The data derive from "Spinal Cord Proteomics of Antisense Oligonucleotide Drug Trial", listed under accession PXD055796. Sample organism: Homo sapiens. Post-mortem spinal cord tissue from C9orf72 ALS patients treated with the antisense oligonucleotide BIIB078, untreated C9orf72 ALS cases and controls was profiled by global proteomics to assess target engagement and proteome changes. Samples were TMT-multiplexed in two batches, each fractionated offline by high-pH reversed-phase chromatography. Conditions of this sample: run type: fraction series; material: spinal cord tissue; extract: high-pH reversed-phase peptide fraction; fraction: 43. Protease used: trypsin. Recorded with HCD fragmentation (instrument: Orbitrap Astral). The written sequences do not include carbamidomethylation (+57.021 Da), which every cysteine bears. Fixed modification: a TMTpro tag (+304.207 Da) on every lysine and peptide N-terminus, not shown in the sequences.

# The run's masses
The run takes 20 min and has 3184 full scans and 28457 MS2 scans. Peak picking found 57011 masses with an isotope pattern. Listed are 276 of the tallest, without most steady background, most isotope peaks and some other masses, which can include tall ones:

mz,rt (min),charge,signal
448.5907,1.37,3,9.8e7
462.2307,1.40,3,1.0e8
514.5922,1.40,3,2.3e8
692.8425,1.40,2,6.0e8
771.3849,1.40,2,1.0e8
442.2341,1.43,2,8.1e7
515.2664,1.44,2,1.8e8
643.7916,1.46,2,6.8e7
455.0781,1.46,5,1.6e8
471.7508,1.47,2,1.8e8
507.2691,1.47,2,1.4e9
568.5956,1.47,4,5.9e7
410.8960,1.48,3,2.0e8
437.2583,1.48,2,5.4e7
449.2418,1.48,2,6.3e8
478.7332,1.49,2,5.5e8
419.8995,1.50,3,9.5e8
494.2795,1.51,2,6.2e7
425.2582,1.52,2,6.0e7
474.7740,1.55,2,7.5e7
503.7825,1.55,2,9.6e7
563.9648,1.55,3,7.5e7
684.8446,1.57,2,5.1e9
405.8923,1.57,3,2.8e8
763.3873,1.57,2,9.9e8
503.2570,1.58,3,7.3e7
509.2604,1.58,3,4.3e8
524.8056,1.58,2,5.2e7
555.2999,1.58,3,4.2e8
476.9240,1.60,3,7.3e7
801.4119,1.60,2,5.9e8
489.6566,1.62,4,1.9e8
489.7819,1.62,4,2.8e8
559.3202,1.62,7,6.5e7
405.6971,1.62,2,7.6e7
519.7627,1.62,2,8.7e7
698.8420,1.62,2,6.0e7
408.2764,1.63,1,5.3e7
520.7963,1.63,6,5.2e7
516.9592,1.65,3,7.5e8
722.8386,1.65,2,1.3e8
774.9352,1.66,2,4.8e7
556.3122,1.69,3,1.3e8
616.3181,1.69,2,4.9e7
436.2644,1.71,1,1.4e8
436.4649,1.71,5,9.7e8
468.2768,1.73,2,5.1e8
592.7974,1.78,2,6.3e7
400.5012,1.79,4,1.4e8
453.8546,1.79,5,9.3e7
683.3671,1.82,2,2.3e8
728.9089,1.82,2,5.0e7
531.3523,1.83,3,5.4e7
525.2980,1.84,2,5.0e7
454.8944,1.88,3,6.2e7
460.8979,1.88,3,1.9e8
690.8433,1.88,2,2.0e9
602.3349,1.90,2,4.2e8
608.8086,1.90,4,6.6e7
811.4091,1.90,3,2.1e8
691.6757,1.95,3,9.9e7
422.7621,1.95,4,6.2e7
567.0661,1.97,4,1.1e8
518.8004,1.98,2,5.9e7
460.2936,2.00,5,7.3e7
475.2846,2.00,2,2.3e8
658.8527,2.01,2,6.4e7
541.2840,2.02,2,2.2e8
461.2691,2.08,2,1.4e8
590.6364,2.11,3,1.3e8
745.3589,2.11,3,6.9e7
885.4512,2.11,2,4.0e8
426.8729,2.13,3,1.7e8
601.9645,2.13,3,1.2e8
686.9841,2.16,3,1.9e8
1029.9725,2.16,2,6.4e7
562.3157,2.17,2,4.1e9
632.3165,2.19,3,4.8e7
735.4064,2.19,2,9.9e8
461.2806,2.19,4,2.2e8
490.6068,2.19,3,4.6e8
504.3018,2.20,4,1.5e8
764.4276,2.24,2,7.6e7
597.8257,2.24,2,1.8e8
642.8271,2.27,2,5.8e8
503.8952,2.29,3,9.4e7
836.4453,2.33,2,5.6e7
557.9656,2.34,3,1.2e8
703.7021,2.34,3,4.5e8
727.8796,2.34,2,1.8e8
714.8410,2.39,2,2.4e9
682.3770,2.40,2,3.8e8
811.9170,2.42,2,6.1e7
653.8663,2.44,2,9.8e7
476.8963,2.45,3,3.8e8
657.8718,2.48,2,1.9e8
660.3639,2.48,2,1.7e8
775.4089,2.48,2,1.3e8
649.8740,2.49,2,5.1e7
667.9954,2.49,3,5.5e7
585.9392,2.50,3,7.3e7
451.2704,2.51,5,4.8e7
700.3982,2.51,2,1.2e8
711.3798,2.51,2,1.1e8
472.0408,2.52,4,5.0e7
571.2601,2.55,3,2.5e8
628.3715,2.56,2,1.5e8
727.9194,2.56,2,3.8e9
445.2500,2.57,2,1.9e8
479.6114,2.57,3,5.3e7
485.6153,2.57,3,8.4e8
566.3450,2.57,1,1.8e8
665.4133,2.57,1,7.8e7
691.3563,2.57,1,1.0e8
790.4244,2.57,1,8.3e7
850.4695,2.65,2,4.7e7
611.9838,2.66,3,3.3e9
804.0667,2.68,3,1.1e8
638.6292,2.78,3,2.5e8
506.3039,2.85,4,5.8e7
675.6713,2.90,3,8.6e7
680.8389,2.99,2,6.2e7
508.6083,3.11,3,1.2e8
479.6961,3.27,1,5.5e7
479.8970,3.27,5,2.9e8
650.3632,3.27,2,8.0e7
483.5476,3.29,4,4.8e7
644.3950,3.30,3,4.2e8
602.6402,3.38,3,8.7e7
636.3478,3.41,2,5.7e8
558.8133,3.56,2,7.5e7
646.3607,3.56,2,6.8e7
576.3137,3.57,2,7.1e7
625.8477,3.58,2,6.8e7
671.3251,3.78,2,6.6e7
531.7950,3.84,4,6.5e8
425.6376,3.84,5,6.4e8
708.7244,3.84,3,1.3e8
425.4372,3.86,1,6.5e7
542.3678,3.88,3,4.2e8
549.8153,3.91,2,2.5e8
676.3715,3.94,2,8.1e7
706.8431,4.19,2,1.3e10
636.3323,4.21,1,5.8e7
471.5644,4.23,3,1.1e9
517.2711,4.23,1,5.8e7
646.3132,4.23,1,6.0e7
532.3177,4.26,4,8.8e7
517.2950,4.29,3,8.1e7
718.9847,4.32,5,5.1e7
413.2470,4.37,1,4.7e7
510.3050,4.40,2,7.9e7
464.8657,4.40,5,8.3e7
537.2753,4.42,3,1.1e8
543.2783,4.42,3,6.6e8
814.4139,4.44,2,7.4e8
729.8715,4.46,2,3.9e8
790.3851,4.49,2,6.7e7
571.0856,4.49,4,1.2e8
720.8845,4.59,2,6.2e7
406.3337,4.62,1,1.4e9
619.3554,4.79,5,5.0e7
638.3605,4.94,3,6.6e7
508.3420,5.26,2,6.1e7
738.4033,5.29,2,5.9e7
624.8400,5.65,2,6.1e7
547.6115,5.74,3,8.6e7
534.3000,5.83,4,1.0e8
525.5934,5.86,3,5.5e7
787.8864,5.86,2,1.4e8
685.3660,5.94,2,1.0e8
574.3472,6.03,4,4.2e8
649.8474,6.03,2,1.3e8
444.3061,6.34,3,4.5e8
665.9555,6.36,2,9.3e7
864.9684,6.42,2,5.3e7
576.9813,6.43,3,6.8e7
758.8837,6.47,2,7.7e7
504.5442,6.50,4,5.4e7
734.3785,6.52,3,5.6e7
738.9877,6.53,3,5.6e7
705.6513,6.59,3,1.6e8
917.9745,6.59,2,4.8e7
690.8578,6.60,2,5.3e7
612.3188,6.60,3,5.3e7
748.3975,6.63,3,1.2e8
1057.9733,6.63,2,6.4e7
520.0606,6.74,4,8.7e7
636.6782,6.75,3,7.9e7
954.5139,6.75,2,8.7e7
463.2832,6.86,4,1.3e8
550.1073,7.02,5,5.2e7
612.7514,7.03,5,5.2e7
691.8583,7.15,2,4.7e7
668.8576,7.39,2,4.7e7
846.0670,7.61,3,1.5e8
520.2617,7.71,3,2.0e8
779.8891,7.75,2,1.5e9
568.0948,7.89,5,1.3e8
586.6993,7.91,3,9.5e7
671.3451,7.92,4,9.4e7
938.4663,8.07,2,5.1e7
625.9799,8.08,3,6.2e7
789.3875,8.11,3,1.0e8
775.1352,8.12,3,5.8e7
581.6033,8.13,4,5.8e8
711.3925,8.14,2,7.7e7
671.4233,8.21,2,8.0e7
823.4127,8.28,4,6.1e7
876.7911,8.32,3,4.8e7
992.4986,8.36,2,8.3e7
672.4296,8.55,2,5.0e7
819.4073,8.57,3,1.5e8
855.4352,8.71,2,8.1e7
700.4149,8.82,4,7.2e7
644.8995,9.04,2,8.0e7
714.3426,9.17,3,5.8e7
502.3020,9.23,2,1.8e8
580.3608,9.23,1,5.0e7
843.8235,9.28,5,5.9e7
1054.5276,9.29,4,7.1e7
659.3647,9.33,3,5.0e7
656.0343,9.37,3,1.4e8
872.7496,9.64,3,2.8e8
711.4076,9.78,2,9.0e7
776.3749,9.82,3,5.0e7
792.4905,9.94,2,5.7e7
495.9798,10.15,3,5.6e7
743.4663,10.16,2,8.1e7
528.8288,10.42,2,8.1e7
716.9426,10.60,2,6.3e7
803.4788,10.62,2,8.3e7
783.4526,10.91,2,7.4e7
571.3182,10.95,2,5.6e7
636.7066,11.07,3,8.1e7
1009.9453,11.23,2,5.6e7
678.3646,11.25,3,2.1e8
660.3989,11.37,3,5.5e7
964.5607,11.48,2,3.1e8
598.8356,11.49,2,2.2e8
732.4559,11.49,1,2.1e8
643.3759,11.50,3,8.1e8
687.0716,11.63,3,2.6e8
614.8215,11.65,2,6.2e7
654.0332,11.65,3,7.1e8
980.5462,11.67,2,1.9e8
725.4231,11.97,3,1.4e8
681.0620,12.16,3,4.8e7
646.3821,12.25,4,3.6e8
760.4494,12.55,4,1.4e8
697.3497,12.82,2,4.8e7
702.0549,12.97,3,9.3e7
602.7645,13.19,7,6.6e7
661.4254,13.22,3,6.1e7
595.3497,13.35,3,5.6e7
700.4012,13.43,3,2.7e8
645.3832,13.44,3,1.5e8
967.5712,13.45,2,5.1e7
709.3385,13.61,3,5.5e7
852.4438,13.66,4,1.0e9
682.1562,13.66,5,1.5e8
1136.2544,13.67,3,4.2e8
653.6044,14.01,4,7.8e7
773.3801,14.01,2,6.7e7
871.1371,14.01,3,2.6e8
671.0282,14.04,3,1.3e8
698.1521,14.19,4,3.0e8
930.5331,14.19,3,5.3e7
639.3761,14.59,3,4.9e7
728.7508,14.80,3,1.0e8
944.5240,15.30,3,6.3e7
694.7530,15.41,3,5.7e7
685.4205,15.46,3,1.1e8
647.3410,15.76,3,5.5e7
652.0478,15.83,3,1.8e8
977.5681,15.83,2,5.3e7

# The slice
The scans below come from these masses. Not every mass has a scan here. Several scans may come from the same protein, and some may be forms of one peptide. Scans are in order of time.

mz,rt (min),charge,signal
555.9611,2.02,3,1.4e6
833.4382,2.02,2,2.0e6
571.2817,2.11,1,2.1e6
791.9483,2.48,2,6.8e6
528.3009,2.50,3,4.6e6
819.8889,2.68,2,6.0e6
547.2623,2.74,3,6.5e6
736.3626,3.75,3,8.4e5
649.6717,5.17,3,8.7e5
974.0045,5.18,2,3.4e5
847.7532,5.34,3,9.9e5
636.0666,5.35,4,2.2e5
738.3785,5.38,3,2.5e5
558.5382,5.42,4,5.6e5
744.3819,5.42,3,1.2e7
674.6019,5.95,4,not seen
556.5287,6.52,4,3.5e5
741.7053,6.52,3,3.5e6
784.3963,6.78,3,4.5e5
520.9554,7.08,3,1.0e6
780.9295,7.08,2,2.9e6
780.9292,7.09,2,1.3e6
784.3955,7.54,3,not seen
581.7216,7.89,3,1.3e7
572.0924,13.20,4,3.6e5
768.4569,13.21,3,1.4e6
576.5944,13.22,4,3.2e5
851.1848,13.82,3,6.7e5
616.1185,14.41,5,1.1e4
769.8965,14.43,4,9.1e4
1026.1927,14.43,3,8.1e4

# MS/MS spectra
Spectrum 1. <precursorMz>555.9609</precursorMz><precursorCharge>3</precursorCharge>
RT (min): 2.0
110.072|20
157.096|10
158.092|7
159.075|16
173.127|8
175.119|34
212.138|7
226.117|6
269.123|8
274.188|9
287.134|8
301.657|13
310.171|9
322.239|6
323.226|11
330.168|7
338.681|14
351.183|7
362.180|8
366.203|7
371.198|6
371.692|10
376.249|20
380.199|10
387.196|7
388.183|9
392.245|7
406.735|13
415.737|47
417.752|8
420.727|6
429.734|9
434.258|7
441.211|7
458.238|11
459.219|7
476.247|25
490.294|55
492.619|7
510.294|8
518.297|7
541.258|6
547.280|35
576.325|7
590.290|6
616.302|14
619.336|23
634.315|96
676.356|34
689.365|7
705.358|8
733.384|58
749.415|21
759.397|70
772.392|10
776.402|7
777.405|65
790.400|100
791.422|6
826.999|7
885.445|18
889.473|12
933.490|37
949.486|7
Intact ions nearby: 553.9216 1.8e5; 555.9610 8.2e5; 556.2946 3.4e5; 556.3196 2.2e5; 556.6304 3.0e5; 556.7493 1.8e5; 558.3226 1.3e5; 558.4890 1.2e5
Interpreted peaks:
  175.119 y1 +R
  476.247 y4 +ATE
  547.280 y5 +A
  634.315 y6 +S
  733.384 y7 +V
  790.400 y8 +G
  889.473 y9 +V
  376.249 b1 +A
  490.294 b2 +N
  619.336 b3 +E
  676.356 b4 +G
  777.405 b5 +T
  933.490 b7 +VG
  158.092 y1-NH3
  287.134 y2-NH3
  387.196 y3-H2O
  388.183 y3-NH3
  458.238 y4-H2O
  459.219 y4-NH3
  616.302 y6-H2O
  772.392 y8-H2O
  759.397 b5-H2O
  749.415 a5
  157.096 internal VG
  159.075 internal GT
Assignment: ANEGTVGVSAATER 99%

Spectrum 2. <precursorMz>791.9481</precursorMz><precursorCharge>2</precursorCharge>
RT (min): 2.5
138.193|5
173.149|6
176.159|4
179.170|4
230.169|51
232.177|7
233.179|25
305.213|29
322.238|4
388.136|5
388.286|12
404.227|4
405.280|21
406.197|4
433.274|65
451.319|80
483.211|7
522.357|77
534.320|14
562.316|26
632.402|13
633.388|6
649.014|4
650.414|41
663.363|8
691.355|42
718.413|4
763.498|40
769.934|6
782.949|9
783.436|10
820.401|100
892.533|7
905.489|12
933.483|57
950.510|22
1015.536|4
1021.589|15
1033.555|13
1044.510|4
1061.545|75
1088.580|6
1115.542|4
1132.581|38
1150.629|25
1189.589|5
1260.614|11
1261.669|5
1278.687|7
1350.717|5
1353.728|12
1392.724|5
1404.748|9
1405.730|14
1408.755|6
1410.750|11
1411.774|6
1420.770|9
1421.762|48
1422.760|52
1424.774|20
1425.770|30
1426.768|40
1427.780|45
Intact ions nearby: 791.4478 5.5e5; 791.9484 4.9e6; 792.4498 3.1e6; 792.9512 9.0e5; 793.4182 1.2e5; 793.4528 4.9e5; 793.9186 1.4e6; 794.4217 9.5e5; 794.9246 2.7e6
Interpreted peaks:
  451.319 y1 +K
  522.357 y2 +A
  650.414 y3 +Q
  763.498 y4 +L
  892.533 y5 +E
  1021.589 y6 +E
  1150.629 y7 +E
  433.274 b1 +Q
  562.316 b2 +E
  691.355 b3 +E
  820.401 b4 +E
  933.483 b5 +L
  1061.545 b6 +Q
  1132.581 b7 +A
  632.402 y3-H2O
  633.388 y3-NH3
  1044.510 b6-NH3
  1115.542 b7-NH3
  405.280 a1
  534.320 a2
  663.363 a3
  905.489 a5
  1033.555 a6
  782.949 precursor-H2O^2
  783.436 precursor-NH3^2
  388.136 internal EEE
  305.213 whole tag
Assignment: QEEELQAK 99%

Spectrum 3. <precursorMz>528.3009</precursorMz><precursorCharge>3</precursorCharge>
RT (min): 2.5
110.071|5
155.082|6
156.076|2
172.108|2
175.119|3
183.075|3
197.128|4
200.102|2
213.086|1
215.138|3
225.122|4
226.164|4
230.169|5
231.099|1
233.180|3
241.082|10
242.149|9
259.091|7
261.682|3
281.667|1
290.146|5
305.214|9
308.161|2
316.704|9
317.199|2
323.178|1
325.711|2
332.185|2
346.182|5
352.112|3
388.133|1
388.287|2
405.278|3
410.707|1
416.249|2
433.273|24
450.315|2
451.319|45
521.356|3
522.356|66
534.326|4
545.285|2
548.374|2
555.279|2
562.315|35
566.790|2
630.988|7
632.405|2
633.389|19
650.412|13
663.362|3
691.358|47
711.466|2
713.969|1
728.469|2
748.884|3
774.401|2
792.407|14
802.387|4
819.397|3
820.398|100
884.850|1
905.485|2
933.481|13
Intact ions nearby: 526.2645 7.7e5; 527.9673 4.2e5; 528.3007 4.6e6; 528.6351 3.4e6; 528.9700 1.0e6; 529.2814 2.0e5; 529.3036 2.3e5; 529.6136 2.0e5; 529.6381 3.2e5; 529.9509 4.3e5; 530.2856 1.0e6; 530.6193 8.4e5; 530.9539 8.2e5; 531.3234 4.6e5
The same neutral mass as scan 2, in a different charge state and at about the same time. Recurring here: scan 2's b1, b2, b3, b4, b5, y1, y2 and y3.
Interpreted peaks:
  451.319 y1 +K
  226.164 y1^2
  522.356 y2 +A
  261.682 y2^2
  650.412 y3 +Q
  325.711 y3^2
  433.273 b1 +Q
  562.315 b2 +E
  691.358 b3 +E
  820.398 b4 +E
  933.481 b5 +L
  632.405 y3-H2O
  633.389 y3-NH3
  317.199 y3-NH3^2
  545.285 b2-NH3
  802.387 b4-H2O
  405.278 a1
  663.362 a3
  792.407 a4
  905.485 a5
  172.108 internal QA-CO
  200.102 internal QA
  231.099 internal EE-CO
  241.082 internal EE-H2O
  242.149 internal LQ
  259.091 internal EE
  388.133 internal EEE
  305.214 whole tag
Assignment: QEEELQAK 99%

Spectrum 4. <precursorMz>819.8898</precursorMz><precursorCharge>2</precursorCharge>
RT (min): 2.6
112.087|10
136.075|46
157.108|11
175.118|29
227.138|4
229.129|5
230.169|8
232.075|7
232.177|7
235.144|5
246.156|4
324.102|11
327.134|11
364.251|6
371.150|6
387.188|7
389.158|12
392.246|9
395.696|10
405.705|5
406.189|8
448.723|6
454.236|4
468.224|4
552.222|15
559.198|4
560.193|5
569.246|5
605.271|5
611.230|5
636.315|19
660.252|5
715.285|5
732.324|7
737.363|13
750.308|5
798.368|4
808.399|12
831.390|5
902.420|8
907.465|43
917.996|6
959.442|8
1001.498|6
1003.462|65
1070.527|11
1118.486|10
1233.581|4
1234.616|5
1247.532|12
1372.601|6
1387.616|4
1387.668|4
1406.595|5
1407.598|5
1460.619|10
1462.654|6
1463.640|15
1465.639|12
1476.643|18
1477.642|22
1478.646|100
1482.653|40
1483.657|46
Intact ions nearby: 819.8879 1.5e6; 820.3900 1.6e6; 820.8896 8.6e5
Interpreted peaks:
  175.118 y1 +R
  246.156 y2 +A
  406.189 y3 +C
  569.246 y4 +Y
  831.390 y6 +VY
  902.420 y7 +A
  1003.462 y8 +T
  1118.486 y9 +D
  1247.532 y10 +E
  392.246 b1 +S
  636.315 b3 +ED
  737.363 b4 +T
  808.399 b5 +A
  907.465 b6 +V
  1070.527 b7 +Y
  1233.581 b8 +Y
  157.108 y1-H2O
  229.129 y2-NH3
  389.158 y3-NH3
  552.222 y4-NH3
  715.285 y5-NH3
  364.251 a1
  232.075 internal CA
  324.102 internal YC
  327.134 internal YY
  387.188 internal DTAV
  112.087 immonium R-NH3
  136.075 immonium Y
Assignment: SEDTAVYYCAR 99%

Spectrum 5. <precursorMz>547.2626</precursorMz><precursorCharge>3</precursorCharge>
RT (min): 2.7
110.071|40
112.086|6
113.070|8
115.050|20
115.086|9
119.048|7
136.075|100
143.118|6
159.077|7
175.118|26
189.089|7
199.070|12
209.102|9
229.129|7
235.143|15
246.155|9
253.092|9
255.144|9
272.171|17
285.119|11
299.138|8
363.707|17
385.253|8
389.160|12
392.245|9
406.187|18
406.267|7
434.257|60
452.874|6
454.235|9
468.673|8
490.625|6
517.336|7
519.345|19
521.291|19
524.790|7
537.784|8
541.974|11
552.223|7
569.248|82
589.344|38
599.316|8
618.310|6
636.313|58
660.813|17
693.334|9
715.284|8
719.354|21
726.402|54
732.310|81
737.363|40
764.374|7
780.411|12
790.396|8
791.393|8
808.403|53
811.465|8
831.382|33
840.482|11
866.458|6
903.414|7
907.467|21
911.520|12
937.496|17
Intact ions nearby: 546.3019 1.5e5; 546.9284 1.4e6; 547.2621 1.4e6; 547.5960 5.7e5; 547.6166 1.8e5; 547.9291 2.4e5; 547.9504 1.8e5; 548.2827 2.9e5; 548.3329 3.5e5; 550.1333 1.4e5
Interpreted peaks:
  175.118 y1 +R
  246.155 y2 +A
  406.187 y3 +C
  569.248 y4 +Y
  732.310 y5 +Y
  831.382 y6 +V
  392.245 b1 +S
  521.291 b2 +E
  636.313 b3 +D
  737.363 b4 +T
  808.403 b5 +A
  907.467 b6 +V
  229.129 y2-NH3
  389.160 y3-NH3
  552.223 y4-NH3
  715.284 y5-NH3
  618.310 b3-H2O
  719.354 b4-H2O
  790.396 b5-H2O
  112.086 immonium R-NH3
  136.075 immonium Y
  791.393 b5-H2O 13C
Assignment: SEDTAVYYCAR with an M+1 precursor 99%

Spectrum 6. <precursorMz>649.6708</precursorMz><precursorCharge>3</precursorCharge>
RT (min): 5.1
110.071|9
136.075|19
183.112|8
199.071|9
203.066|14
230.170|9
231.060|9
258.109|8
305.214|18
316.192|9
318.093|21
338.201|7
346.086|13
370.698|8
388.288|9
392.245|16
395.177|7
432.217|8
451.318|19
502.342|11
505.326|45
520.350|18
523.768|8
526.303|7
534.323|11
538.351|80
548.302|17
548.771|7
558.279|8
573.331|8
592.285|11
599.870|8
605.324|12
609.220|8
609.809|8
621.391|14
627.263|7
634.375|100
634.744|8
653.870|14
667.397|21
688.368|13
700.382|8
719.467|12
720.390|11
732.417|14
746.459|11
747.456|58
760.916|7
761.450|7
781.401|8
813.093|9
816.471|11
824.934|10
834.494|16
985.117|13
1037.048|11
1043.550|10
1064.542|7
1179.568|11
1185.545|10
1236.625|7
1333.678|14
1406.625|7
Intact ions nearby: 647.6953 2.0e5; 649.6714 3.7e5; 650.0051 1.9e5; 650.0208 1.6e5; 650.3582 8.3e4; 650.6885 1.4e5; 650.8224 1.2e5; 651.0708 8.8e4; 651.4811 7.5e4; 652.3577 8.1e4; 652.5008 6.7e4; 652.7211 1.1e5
Interpreted peaks:
  451.318 y1 +K
  538.351 y2 +S
  667.397 y3 +E
  392.245 b1 +S
  505.326 b2 +L
  634.375 b3 +E
  747.456 b4 +L
  834.494 b5 +S
  1064.542 b7 +DD
  1179.568 b8 +D
  816.471 b5-H2O
  203.066 internal SD
  231.060 internal DD
  318.093 internal SDD
  346.086 internal DDD
  305.214 whole tag
Assignment: SLELSDDDTESK 99%

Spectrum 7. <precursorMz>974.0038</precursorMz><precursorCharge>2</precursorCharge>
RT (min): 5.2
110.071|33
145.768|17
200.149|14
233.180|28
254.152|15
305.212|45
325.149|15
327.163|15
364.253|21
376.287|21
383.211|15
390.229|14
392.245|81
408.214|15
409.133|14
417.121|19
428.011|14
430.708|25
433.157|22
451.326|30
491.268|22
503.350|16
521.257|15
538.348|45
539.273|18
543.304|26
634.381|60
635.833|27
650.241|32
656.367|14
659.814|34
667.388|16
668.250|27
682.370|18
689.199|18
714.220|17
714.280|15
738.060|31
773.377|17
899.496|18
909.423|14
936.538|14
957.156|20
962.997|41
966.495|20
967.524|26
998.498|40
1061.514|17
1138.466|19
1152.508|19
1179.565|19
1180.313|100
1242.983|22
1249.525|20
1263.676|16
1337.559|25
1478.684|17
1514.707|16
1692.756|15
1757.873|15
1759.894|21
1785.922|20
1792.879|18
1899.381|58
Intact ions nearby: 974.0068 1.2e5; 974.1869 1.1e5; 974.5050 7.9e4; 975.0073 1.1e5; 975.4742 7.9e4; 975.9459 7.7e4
The same neutral mass as scan 6, at another charge and at about the same time. Shared peaks include scan 6's b1, b3, b8, y1, y2 and y3.
Interpreted peaks:
  451.326 y1 +K
  538.348 y2 +S
  667.388 y3 +E
  998.498 y6 +DDT
  392.245 b1 +S
  634.381 b3 +LE
  1179.565 b8
  1478.684 b11-H2O
  364.253 a1
  433.157 internal DTES
  305.212 whole tag
Assignment: SLELSDDDTESK 99%

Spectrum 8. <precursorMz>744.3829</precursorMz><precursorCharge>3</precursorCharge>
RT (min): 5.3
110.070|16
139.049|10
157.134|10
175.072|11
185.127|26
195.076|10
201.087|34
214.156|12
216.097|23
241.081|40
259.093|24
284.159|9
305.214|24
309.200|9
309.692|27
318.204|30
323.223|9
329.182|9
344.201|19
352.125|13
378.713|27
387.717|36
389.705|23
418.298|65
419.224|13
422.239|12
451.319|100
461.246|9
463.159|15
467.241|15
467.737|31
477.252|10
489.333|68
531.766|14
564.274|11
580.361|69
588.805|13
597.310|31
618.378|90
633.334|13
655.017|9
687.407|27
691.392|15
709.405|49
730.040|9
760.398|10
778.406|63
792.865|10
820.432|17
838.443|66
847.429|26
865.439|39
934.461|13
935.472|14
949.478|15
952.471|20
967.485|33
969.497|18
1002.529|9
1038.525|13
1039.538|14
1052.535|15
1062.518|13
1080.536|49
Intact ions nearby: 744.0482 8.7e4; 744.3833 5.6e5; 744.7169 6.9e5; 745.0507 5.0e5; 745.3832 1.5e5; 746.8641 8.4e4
Interpreted peaks:
  451.319 y1 +K
  580.361 y2 +E
  709.405 y3 +E
  838.443 y4 +E
  967.485 y5 +E
  1038.525 y6 +A
  418.298 b1 +I
  489.333 b2 +A
  618.378 b3 +E
  778.406 b4 +C
  865.439 b5 +S
  952.471 b6 +S
  1080.536 b7 +Q
  691.392 y3-H2O
  820.432 y4-H2O
  949.478 y5-H2O
  760.398 b4-H2O
  847.429 b5-H2O
  934.461 b6-H2O
  1062.518 b7-H2O
  1052.535 a7
  157.134 internal LA-CO
  175.072 internal SS
  185.127 internal LA
  201.087 internal AE
  216.097 internal SQ
  241.081 internal EE-H2O
  259.093 internal EE
  329.182 internal SQL
  463.159 internal CSSQ
  305.214 whole tag
  935.472 b6-H2O 13C
Assignment: IAECSSQLAEEEEK 99%

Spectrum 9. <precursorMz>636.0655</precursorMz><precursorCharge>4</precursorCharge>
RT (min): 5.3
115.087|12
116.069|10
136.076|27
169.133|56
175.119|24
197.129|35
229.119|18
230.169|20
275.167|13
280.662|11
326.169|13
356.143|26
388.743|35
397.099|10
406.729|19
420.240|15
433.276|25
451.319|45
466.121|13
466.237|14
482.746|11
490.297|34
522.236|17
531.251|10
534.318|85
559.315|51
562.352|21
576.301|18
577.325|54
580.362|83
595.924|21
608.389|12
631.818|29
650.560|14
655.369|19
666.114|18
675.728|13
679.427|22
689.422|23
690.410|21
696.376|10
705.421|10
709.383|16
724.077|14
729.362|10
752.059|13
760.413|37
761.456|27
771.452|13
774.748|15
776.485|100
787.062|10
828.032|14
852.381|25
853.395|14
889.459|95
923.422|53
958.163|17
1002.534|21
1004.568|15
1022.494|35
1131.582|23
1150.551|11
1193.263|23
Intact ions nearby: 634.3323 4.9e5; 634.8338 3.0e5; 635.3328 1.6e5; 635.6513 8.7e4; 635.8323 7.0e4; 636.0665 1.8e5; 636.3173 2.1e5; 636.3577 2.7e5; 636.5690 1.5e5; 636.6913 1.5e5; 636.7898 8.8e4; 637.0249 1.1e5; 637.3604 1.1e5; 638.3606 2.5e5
Interpreted peaks:
  175.119 y1 +R
  466.237 y3 +YQ
  852.381 y6 +EEQ
  923.422 y7 +A
  1022.494 y8 +V
  1150.551 y9 +Q
  490.297 b2 +NA
  577.325 b3 +S
  690.410 b4 +L
  761.456 b5 +A
  559.315 b3-H2O
  631.818 precursor-NH3^4
  136.076 immonium Y
Assignment: NASLASSNNDLQVAEEQYQR 99%

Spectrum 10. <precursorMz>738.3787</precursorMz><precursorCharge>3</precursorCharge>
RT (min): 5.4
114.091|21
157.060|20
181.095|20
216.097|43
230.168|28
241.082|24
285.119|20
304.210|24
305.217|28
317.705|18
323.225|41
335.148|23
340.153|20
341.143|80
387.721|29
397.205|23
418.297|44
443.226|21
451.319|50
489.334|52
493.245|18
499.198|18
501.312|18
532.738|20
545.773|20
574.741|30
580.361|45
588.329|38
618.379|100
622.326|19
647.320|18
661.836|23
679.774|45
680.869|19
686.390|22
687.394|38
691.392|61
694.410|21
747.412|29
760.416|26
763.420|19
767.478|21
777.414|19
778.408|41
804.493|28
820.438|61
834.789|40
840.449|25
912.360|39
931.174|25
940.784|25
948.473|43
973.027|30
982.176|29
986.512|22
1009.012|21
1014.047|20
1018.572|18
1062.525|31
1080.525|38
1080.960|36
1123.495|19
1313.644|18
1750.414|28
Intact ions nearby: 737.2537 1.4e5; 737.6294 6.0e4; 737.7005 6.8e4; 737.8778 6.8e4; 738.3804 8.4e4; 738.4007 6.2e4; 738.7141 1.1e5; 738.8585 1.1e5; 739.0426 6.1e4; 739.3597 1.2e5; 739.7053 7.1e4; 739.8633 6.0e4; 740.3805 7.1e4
Against scan 8, the neutral mass is about 18.01 Da lighter. Shared peaks include scan 8's b1, b2, b3, b4, b7, y1 and y2. Moved by the same mass: scan 8's y3 to 691.392, y4 to 820.438.
Interpreted peaks:
  451.319 y1 +K
  580.361 y2 +E
  691.392 y3 +E[Dehydrated]
  820.438 y4 +E
  418.297 b1 +I
  489.334 b2 +A
  618.379 b3 +E
  778.408 b4 +C
  1080.525 b7 +SSQ
  622.326 y8-H2O^2
  1062.525 b7-H2O
Assignment: IAECSSQLAEEE[Dehydrated]EK 85%; else other 15%

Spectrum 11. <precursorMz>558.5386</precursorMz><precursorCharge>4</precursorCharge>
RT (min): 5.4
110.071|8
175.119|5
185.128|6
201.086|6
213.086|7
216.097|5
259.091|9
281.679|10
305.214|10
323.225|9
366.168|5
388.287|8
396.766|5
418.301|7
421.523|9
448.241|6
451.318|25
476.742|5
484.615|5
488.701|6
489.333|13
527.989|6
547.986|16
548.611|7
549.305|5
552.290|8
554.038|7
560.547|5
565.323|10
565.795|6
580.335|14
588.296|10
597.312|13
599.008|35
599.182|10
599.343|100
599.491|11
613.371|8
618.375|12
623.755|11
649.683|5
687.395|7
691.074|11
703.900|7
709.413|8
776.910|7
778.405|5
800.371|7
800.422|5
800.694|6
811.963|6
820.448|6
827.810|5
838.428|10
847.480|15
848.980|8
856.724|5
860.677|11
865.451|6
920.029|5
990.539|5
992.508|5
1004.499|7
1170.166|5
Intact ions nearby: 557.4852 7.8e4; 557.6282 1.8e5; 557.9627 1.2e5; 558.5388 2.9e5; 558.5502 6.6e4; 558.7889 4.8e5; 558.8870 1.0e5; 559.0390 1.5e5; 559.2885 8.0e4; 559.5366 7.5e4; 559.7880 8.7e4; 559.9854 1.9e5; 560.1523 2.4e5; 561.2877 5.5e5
Same neutral mass as scan 8, at another charge and at about the same time. Recurring here: that scan's b1, b2, b3, b4 and y1.
Interpreted peaks:
  451.318 y1 +K
  418.301 b1 +I
  489.333 b2 +A
  618.375 b3 +E
  778.405 b4 +C
  281.679 y2-H2O^2
  554.038 precursor-H2O^4
  305.214 whole tag
Assignment: IAECSSQLAEEEEK 99%

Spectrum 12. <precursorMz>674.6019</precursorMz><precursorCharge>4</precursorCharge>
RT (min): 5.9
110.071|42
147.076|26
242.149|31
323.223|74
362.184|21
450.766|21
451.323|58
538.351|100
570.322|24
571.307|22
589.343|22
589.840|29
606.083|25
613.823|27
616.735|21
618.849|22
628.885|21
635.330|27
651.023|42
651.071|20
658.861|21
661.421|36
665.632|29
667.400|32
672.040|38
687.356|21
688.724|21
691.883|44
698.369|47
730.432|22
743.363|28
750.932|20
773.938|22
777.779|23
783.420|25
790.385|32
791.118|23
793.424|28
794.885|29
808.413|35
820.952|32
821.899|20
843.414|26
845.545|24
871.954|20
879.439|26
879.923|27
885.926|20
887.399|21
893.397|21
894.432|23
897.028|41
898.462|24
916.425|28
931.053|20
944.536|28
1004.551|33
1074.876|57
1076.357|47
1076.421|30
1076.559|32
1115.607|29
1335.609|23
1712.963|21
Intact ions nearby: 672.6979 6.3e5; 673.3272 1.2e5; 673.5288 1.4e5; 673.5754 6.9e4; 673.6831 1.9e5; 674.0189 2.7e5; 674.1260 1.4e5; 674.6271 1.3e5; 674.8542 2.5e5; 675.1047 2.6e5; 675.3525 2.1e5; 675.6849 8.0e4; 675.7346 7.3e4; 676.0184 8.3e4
Relative to scan 7, this peptide measures about 748.39 Da heavier. Recurring here: that scan's y1, y2 and y3.
Interpreted peaks:
  451.323 y1 +K
  538.351 y2 +S
  667.400 y3 +E
  821.899 y12^2
  885.926 y14^2 +GA
  691.883 b10^2
  618.849 b9-NH3^2
  783.420 b12-NH3^2
  898.462 b14-NH3^2
  110.071 immonium H
Assignment: QLHLEGASLELSDDDTESK 90%

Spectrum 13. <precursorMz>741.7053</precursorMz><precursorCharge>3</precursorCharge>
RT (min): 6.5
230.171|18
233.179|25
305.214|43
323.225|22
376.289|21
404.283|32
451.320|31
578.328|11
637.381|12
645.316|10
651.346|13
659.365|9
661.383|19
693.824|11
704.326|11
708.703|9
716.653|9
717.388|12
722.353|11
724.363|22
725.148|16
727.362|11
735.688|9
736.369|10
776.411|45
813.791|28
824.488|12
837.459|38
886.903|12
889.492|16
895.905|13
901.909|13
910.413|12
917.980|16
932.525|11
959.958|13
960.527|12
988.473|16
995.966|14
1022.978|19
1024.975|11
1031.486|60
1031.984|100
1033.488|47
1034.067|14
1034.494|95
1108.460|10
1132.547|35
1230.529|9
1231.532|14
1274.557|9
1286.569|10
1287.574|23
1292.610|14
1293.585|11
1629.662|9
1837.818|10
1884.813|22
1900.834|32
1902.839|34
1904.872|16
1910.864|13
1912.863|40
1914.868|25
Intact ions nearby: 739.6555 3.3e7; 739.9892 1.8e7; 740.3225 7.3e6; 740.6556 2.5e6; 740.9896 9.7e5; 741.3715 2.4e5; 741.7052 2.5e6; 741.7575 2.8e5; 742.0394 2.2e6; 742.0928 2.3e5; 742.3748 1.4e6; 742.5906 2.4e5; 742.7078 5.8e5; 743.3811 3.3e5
Interpreted peaks:
  451.320 y1 +K
  637.381 y3 +GE
  837.459 y5 +AE
  1132.547 y8 +GTD[Cation:Na]
  724.363 y11^2 +LAM
  910.413 y14^2 +EQD
  404.283 b1 +V
  661.383 b3 +EQ
  776.411 b4 +D
  889.492 b5 +L
  960.527 b6 +A
  901.909 y14-NH3^2
  376.289 a1
  305.214 whole tag
Assignment: VEQDLAMGTDAEGEK with a sodium ion in place of a proton (+21.982 Da); the site is not settled 90%

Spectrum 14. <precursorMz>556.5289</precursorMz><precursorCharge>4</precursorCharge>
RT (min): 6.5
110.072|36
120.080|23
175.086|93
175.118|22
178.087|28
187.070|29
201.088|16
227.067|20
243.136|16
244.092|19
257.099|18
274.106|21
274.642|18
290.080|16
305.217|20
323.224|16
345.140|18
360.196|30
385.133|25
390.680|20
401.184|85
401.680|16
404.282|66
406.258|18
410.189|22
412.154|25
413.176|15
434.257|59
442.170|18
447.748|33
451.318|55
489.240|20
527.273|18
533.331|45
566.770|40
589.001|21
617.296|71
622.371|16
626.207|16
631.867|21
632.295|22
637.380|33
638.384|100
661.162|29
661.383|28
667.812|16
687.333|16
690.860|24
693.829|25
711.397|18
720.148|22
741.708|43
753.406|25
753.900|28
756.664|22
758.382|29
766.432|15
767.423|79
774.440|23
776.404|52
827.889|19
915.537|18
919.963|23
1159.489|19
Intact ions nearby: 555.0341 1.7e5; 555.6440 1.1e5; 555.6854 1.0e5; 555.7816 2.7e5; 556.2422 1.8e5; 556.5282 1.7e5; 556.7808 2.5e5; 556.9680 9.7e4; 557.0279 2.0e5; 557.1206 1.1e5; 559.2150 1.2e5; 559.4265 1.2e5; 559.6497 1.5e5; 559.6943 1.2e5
The same neutral mass as scan 13, at another charge and at about the same time. The peaks in common include that scan's b1, b3, b4, y1 and y3.
Interpreted peaks:
  451.318 y1 +K
  637.380 y3 +GE
  766.432 y4 +E
  566.770 y8^2
  632.295 y9^2 +M
  667.812 y10^2 +A
  404.282 b1 +V
  533.331 b2 +E
  661.383 b3 +Q
  776.404 b4 +D
  741.708 precursor^3
  305.217 whole tag
Assignment: VEQDLAMGTDAEGEK with a sodium ion in place of a proton (+21.982 Da) (unlocalised) 90%

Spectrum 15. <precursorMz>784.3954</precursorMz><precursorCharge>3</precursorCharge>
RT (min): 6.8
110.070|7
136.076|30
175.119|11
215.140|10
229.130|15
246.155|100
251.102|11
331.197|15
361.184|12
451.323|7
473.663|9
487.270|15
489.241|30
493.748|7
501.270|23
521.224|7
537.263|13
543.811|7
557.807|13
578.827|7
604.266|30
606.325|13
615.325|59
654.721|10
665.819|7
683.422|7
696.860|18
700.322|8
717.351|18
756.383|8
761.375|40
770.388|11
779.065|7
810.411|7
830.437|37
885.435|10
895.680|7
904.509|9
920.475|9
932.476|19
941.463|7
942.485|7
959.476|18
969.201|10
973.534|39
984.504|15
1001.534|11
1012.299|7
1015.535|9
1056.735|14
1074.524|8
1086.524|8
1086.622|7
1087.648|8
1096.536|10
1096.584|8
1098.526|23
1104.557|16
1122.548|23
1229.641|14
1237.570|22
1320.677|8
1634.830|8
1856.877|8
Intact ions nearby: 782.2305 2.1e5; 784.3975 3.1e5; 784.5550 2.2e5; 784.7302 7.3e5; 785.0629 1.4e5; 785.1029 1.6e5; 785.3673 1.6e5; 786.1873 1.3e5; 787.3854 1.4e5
Interpreted peaks:
  175.119 y1 +R
  246.155 y2 +A
  361.184 y3 +D
  489.241 y4 +Q
  604.266 y5 +D
  717.351 y6 +I
  830.437 y7 +L
  959.476 y8 +E
  1122.548 y9 +Y
  1237.570 y10 +D
  331.197 b3^2 +RAE
  1001.534 b7
  501.270 b7^2
  557.807 b8^2 +I
  1229.641 b9 +D
  615.325 b9^2
  696.860 b10^2 +Y
  761.375 b11^2 +E
  1634.830 b12 +L
  229.130 y2-NH3
  700.322 y6-NH3
  941.463 y8-H2O
  885.435 b6-NH3
  984.504 b7-NH3
  606.325 b9-H2O^2
  973.534 a7
  521.224 internal IDYE
  136.076 immonium Y
Assignment: RAEDGS[Dehydrated]VIDYELIDQDAR 45%; else RAED[Dehydrated]GSVIDYELIDQDAR 35%; else other 20%

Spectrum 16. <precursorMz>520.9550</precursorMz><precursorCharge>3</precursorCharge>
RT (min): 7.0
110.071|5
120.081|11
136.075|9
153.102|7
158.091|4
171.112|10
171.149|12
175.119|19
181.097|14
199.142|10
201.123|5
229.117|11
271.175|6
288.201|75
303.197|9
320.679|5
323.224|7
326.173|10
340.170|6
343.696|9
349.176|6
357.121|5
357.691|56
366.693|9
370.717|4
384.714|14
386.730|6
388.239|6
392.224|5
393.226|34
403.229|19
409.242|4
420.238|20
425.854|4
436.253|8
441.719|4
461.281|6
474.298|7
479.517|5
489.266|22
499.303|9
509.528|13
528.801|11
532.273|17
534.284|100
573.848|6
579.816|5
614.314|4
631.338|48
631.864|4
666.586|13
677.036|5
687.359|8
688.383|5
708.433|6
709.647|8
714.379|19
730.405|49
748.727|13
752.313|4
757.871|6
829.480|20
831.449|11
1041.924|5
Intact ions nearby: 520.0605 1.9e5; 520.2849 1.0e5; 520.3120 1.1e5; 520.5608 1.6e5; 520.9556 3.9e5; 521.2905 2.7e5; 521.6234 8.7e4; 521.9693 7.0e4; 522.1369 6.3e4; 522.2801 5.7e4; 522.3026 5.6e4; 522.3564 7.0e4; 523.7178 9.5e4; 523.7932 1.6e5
Interpreted peaks:
  175.119 y1 +R
  288.201 y2 +L
  403.229 y3 +D
  532.273 y4 +E
  730.405 y6 +VV
  829.480 y7 +V
  420.238 b1 +D
  534.284 b2 +N
  631.338 b3 +P
  831.449 b5 +TV
  158.091 y1-NH3
  271.175 y2-NH3
  614.314 b3-NH3
  714.379 b4-H2O
  171.149 internal VV-CO
  199.142 internal VV
  201.123 internal TV
  229.117 internal VE
Assignment: DNPTVVVEDLR 99%

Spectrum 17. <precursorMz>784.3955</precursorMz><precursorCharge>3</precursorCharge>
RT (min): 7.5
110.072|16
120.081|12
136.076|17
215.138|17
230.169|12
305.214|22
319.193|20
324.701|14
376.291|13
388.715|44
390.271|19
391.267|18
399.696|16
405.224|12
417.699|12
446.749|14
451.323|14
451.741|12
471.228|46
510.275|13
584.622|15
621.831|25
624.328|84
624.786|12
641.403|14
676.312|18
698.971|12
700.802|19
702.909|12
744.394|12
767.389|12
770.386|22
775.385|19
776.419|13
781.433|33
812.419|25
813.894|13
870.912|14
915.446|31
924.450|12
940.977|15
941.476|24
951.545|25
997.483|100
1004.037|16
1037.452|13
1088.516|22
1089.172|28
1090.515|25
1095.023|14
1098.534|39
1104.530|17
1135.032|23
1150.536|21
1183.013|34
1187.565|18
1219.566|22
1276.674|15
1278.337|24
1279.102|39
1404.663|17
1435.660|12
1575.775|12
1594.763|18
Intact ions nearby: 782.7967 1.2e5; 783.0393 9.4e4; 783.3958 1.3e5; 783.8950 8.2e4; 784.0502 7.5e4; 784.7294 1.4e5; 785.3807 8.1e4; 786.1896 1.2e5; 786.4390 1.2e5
Interpreted peaks:
  471.228 y4
  812.419 y7 +LID
  941.476 y8 +E
  1104.530 y9 +Y
  1219.566 y10 +D
  1575.775 y14
  776.419 b4
  388.715 b4^2
  510.275 b7^2 +GSV
  624.328 b9^2 +ID
  770.386 b11^2 +YE
  940.977 b14^2 +LID
  924.450 y8-NH3
  451.741 b6-H2O^2
  136.076 immonium Y
  305.214 whole tag
Assignment: RAEDGSVIDYELIDQD[Dehydrated]AR 35%; else other 65%

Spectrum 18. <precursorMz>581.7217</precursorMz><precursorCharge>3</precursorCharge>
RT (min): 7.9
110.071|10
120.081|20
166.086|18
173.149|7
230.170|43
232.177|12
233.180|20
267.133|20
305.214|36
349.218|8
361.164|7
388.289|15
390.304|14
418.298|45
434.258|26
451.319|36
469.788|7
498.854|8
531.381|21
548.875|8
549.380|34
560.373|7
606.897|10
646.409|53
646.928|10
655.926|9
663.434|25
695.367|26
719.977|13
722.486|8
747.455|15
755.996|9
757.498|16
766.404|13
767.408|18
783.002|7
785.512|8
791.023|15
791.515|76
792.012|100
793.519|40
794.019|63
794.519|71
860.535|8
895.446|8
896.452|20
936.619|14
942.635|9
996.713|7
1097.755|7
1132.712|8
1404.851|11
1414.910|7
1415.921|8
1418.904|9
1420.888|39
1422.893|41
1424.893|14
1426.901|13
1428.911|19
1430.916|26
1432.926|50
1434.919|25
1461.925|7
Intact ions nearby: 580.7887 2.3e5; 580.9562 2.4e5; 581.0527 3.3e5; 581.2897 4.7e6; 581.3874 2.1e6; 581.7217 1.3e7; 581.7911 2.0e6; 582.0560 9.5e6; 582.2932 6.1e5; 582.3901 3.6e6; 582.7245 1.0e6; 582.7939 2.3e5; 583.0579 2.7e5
Interpreted peaks:
  451.319 y1 +K
  996.713 y3 +LK
  498.854 y3^2
  1097.755 y4 +T
  549.380 y4^2
  606.897 y5^2 +D
  663.434 y6^2 +L
  418.298 b1 +L
  531.381 b2 +L
  646.409 b3 +D
  747.455 b4 +T
  860.535 b5 +L
  646.928 b6^2 +K
  390.304 a1
  305.214 whole tag
Assignment: LLDTLKK 45%; else LIDTIKK 45%

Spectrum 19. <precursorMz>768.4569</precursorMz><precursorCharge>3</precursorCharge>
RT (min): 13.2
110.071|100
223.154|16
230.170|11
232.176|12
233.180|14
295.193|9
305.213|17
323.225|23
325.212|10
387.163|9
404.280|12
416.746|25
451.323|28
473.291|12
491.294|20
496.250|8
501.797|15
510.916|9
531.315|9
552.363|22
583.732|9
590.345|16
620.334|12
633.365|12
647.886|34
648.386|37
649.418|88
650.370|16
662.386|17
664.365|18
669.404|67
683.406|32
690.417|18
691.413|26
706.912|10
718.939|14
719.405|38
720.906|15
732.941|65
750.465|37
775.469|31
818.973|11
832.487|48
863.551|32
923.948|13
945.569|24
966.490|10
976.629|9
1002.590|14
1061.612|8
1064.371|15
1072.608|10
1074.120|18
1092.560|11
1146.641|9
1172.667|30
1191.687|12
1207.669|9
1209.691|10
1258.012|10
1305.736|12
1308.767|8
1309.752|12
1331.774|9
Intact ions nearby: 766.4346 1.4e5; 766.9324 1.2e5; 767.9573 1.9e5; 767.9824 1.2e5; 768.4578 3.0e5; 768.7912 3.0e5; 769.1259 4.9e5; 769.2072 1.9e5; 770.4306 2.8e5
Interpreted peaks:
  451.323 y1 +K
  552.363 y2 +T
  649.418 y3 +P
  325.212 y3^2
  750.465 y4 +T
  863.551 y5 +L
  976.629 y6 +I
  491.294 b1 +W
  620.334 b2 +E
  719.405 b3 +V
  832.487 b4 +L
  945.569 b5 +I
  1002.590 b6 +G
  664.365 b9^2 +STH
  720.906 b10^2 +I
  1172.667 b8-H2O
  818.973 b12-H2O^2
  691.413 a3
  110.071 immonium H
  305.213 whole tag
Assignment: WEVLIGSTHILTPTK 99%

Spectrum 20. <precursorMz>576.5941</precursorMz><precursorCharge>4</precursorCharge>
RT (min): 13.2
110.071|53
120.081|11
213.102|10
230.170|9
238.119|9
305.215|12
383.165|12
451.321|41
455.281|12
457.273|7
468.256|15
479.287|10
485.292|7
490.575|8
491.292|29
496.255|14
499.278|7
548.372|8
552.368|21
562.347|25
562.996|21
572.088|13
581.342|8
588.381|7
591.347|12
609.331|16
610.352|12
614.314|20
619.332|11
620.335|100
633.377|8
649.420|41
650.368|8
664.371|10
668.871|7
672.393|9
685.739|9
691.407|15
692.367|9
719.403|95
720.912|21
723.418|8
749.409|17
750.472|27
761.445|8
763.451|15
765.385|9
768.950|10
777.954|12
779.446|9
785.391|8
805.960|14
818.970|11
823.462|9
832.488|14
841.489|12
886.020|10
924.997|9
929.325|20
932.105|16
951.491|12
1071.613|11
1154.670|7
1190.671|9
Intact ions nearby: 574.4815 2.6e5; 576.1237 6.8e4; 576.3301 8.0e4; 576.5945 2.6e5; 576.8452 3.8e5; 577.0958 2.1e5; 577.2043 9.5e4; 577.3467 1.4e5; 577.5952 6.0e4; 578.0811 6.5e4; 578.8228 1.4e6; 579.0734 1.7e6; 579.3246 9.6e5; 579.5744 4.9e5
Same neutral mass as scan 19, in a different charge state and at about the same time. Recurring here: that scan's b3, b4, b9^2, b10^2, y1, y2, y3 and y4.
Interpreted peaks:
  451.321 y1 +K
  552.368 y2 +T
  649.420 y3 +P
  750.472 y4 +T
  491.292 b1 +W
  620.335 b2 +E
  719.403 b3 +V
  832.488 b4 +L
  1190.671 b8
  664.371 b9^2 +H
  720.912 b10^2 +I
  1071.613 b7-H2O
  818.970 b12-H2O^2
  691.407 a3
  572.088 precursor-H2O^4
  383.165 internal GSTH
  110.071 immonium H
  305.215 whole tag
Assignment: WEVLIGSTHILTPTK 99%

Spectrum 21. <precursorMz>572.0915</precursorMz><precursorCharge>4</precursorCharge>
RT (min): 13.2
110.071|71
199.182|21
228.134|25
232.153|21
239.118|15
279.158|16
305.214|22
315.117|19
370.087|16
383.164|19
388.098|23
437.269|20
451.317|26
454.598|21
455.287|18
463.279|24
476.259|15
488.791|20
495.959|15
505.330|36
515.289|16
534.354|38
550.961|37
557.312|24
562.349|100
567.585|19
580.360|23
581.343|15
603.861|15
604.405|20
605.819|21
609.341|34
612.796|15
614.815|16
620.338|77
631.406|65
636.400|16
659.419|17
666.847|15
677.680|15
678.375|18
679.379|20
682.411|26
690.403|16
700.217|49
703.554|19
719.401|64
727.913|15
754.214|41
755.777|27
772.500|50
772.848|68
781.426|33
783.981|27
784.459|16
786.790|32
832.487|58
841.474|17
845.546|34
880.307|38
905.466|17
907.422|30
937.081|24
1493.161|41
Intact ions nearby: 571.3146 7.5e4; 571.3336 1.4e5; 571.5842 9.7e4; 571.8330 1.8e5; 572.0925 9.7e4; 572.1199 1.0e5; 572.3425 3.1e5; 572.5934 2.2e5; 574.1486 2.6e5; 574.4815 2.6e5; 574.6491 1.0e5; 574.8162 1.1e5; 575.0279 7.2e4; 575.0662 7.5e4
Relative to scan 20, the neutral mass is about 18.01 Da lighter. Recurring here: that scan's b2, b3, b4 and y1. Moved by the same mass: scan 20's y2 to 534.354, y3 to 631.406.
Interpreted peaks:
  451.317 y1 +K
  534.354 y2 +T[Dehydrated]
  631.406 y3 +P
  845.546 y5 +LT
  783.981 y12^2
  620.338 b2 +WE
  719.401 b3 +V
  832.487 b4 +L
  567.585 precursor-H2O^4
  383.164 internal GSTH
  455.287 internal EVLI
  110.071 immonium H
  305.214 whole tag
Assignment: WEVLIGSTHILTPT[Dehydrated]K 90%

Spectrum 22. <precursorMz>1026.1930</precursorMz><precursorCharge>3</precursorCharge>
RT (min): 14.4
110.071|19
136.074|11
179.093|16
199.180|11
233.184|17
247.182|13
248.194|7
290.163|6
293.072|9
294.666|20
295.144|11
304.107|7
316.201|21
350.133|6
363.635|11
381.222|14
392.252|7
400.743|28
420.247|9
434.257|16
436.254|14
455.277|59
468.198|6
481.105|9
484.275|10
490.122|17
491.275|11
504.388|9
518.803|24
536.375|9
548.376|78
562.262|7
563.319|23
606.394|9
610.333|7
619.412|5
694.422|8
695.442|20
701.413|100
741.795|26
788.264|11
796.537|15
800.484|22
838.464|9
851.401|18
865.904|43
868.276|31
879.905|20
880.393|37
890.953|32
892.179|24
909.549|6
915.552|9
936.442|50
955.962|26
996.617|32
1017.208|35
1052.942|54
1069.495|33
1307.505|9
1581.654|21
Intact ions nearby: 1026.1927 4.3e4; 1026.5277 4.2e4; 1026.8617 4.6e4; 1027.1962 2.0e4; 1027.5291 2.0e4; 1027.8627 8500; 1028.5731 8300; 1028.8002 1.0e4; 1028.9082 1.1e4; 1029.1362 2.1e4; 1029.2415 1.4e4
Interpreted peaks:
  548.376 y2 +PK
  695.442 y3 +F
  434.257 b1 +E
  491.275 b2 +G
  701.413 b4 +PL
  800.484 b5 +V
  518.803 b7^2 +HV
  879.905 b13^2
  936.442 b14^2 +I
  110.071 immonium H
  136.074 immonium Y
Assignment: EGPLVHVACCCGNIFSYLFPK 90%

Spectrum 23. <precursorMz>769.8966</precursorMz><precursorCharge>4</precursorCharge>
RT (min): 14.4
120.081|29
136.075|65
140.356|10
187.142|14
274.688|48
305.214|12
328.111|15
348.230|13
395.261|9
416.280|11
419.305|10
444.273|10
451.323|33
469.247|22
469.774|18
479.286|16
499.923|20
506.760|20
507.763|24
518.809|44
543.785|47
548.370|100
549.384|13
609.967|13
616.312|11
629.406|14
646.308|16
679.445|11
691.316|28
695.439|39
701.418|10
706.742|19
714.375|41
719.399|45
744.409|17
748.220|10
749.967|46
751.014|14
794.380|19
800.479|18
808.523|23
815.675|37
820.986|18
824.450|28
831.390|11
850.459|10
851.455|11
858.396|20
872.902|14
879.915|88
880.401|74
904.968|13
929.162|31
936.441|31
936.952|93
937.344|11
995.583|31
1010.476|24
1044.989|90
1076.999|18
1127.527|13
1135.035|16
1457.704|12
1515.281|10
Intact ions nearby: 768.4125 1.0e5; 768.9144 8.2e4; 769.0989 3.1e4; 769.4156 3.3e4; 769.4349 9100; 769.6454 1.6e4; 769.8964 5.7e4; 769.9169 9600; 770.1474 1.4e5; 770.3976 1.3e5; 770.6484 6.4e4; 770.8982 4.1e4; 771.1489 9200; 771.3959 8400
Same neutral mass as scan 22, in a different charge state and at about the same time. Shared peaks include that scan's b4, b5, b7^2, b13^2, b14^2, y2 and y3.
Interpreted peaks:
  451.323 y1 +K
  548.370 y2 +P
  274.688 y2^2
  695.439 y3 +F
  348.230 y3^2
  808.523 y4 +L
  701.418 b4
  800.479 b5 +V
  518.809 b7^2 +HV
  794.380 b11^2
  879.915 b13^2 +GN
  936.441 b14^2 +I
  1135.035 b17^2 +FSY
  1044.989 b16-NH3^2
  120.081 immonium F
  136.075 immonium Y
  305.214 whole tag
Assignment: EGPLVHVACCCGNIFSYLFPK 99%

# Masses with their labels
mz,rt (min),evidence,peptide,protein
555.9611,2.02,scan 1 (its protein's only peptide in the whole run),ANEGTVGVSAATER,ALPL (rests on one peptide)
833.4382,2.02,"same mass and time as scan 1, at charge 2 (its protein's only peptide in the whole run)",ANEGTVGVSAATER,ALPL (rests on one peptide)
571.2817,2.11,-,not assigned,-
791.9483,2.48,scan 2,QEEELQAK,MYH10
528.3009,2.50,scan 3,QEEELQAK,MYH10
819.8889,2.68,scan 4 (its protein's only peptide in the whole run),SEDTAVYYCAR,IGHV1-69D (or a close relative) (rests on one peptide)
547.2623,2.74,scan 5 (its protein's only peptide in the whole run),SEDTAVYYCAR with an M+1 precursor,IGHV1-69D (or a close relative) (rests on one peptide)
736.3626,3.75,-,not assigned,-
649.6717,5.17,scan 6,SLELSDDDTESK,MYH10
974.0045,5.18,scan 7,SLELSDDDTESK,MYH10
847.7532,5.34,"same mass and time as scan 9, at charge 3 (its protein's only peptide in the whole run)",NASLASSNNDLQVAEEQYQR,GOLGA3 (rests on one peptide)
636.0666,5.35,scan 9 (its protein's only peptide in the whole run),NASLASSNNDLQVAEEQYQR,GOLGA3 (rests on one peptide)
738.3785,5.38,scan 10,IAECSSQLAEEE[Dehydrated]EK,MYH10
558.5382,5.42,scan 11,IAECSSQLAEEEEK,MYH10
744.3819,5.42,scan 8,IAECSSQLAEEEEK,MYH10
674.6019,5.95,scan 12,QLHLEGASLELSDDDTESK,MYH10
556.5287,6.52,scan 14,"VEQDLAMGTDAEGEK and a sodium ion in place of a proton (+21.982 Da), position not fixed by the fragments",STXBP1
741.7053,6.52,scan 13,VEQDLAMGTDAEGEK + a sodium ion in place of a proton (+21.982 Da) (site open),STXBP1
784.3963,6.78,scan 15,RAEDGS[Dehydrated]VIDYELIDQDAR (only a guess),"ANXA2, if the peptide is right"
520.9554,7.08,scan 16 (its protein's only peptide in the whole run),DNPTVVVEDLR,ACAP2 (rests on one peptide)
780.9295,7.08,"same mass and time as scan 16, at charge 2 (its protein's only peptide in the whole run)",DNPTVVVEDLR,ACAP2 (rests on one peptide)
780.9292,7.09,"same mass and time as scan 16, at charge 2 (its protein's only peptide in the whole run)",DNPTVVVEDLR,ACAP2 (rests on one peptide)
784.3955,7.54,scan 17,RAEDGSVIDYELIDQD[Dehydrated]AR (only a guess),"ANXA2, if the peptide is right"
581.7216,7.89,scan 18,LLDTLKK (I or L uncertain),STXBP1 (or a close relative)
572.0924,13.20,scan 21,WEVLIGSTHILTPT[Dehydrated]K,a variant or close relative of STXBP1
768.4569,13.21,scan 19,WEVLIGSTHILTPTK,a variant or close relative of STXBP1
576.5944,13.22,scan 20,WEVLIGSTHILTPTK,a variant or close relative of STXBP1
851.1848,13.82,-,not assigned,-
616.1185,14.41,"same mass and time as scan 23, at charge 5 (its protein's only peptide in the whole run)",EGPLVHVACCCGNIFSYLFPK,CLCN3 (rests on one peptide)
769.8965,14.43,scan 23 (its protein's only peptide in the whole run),EGPLVHVACCCGNIFSYLFPK,CLCN3 (rests on one peptide)
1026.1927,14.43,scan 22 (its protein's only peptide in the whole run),EGPLVHVACCCGNIFSYLFPK,CLCN3 (rests on one peptide)

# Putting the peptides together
- Scans 2, 3, 6, 7, 8, 10, 11 and 12: 4 peptides of Myosin-10 (MYH10, P35580). These scans cover residues 850-857, 1008-1021 and 1945-1963 of its 1976 residues.
- Scans 13, 14, 18, 19, 20 and 21: 3 peptides of Syntaxin-binding protein 1 (STXBP1, P61764) or of its close relatives.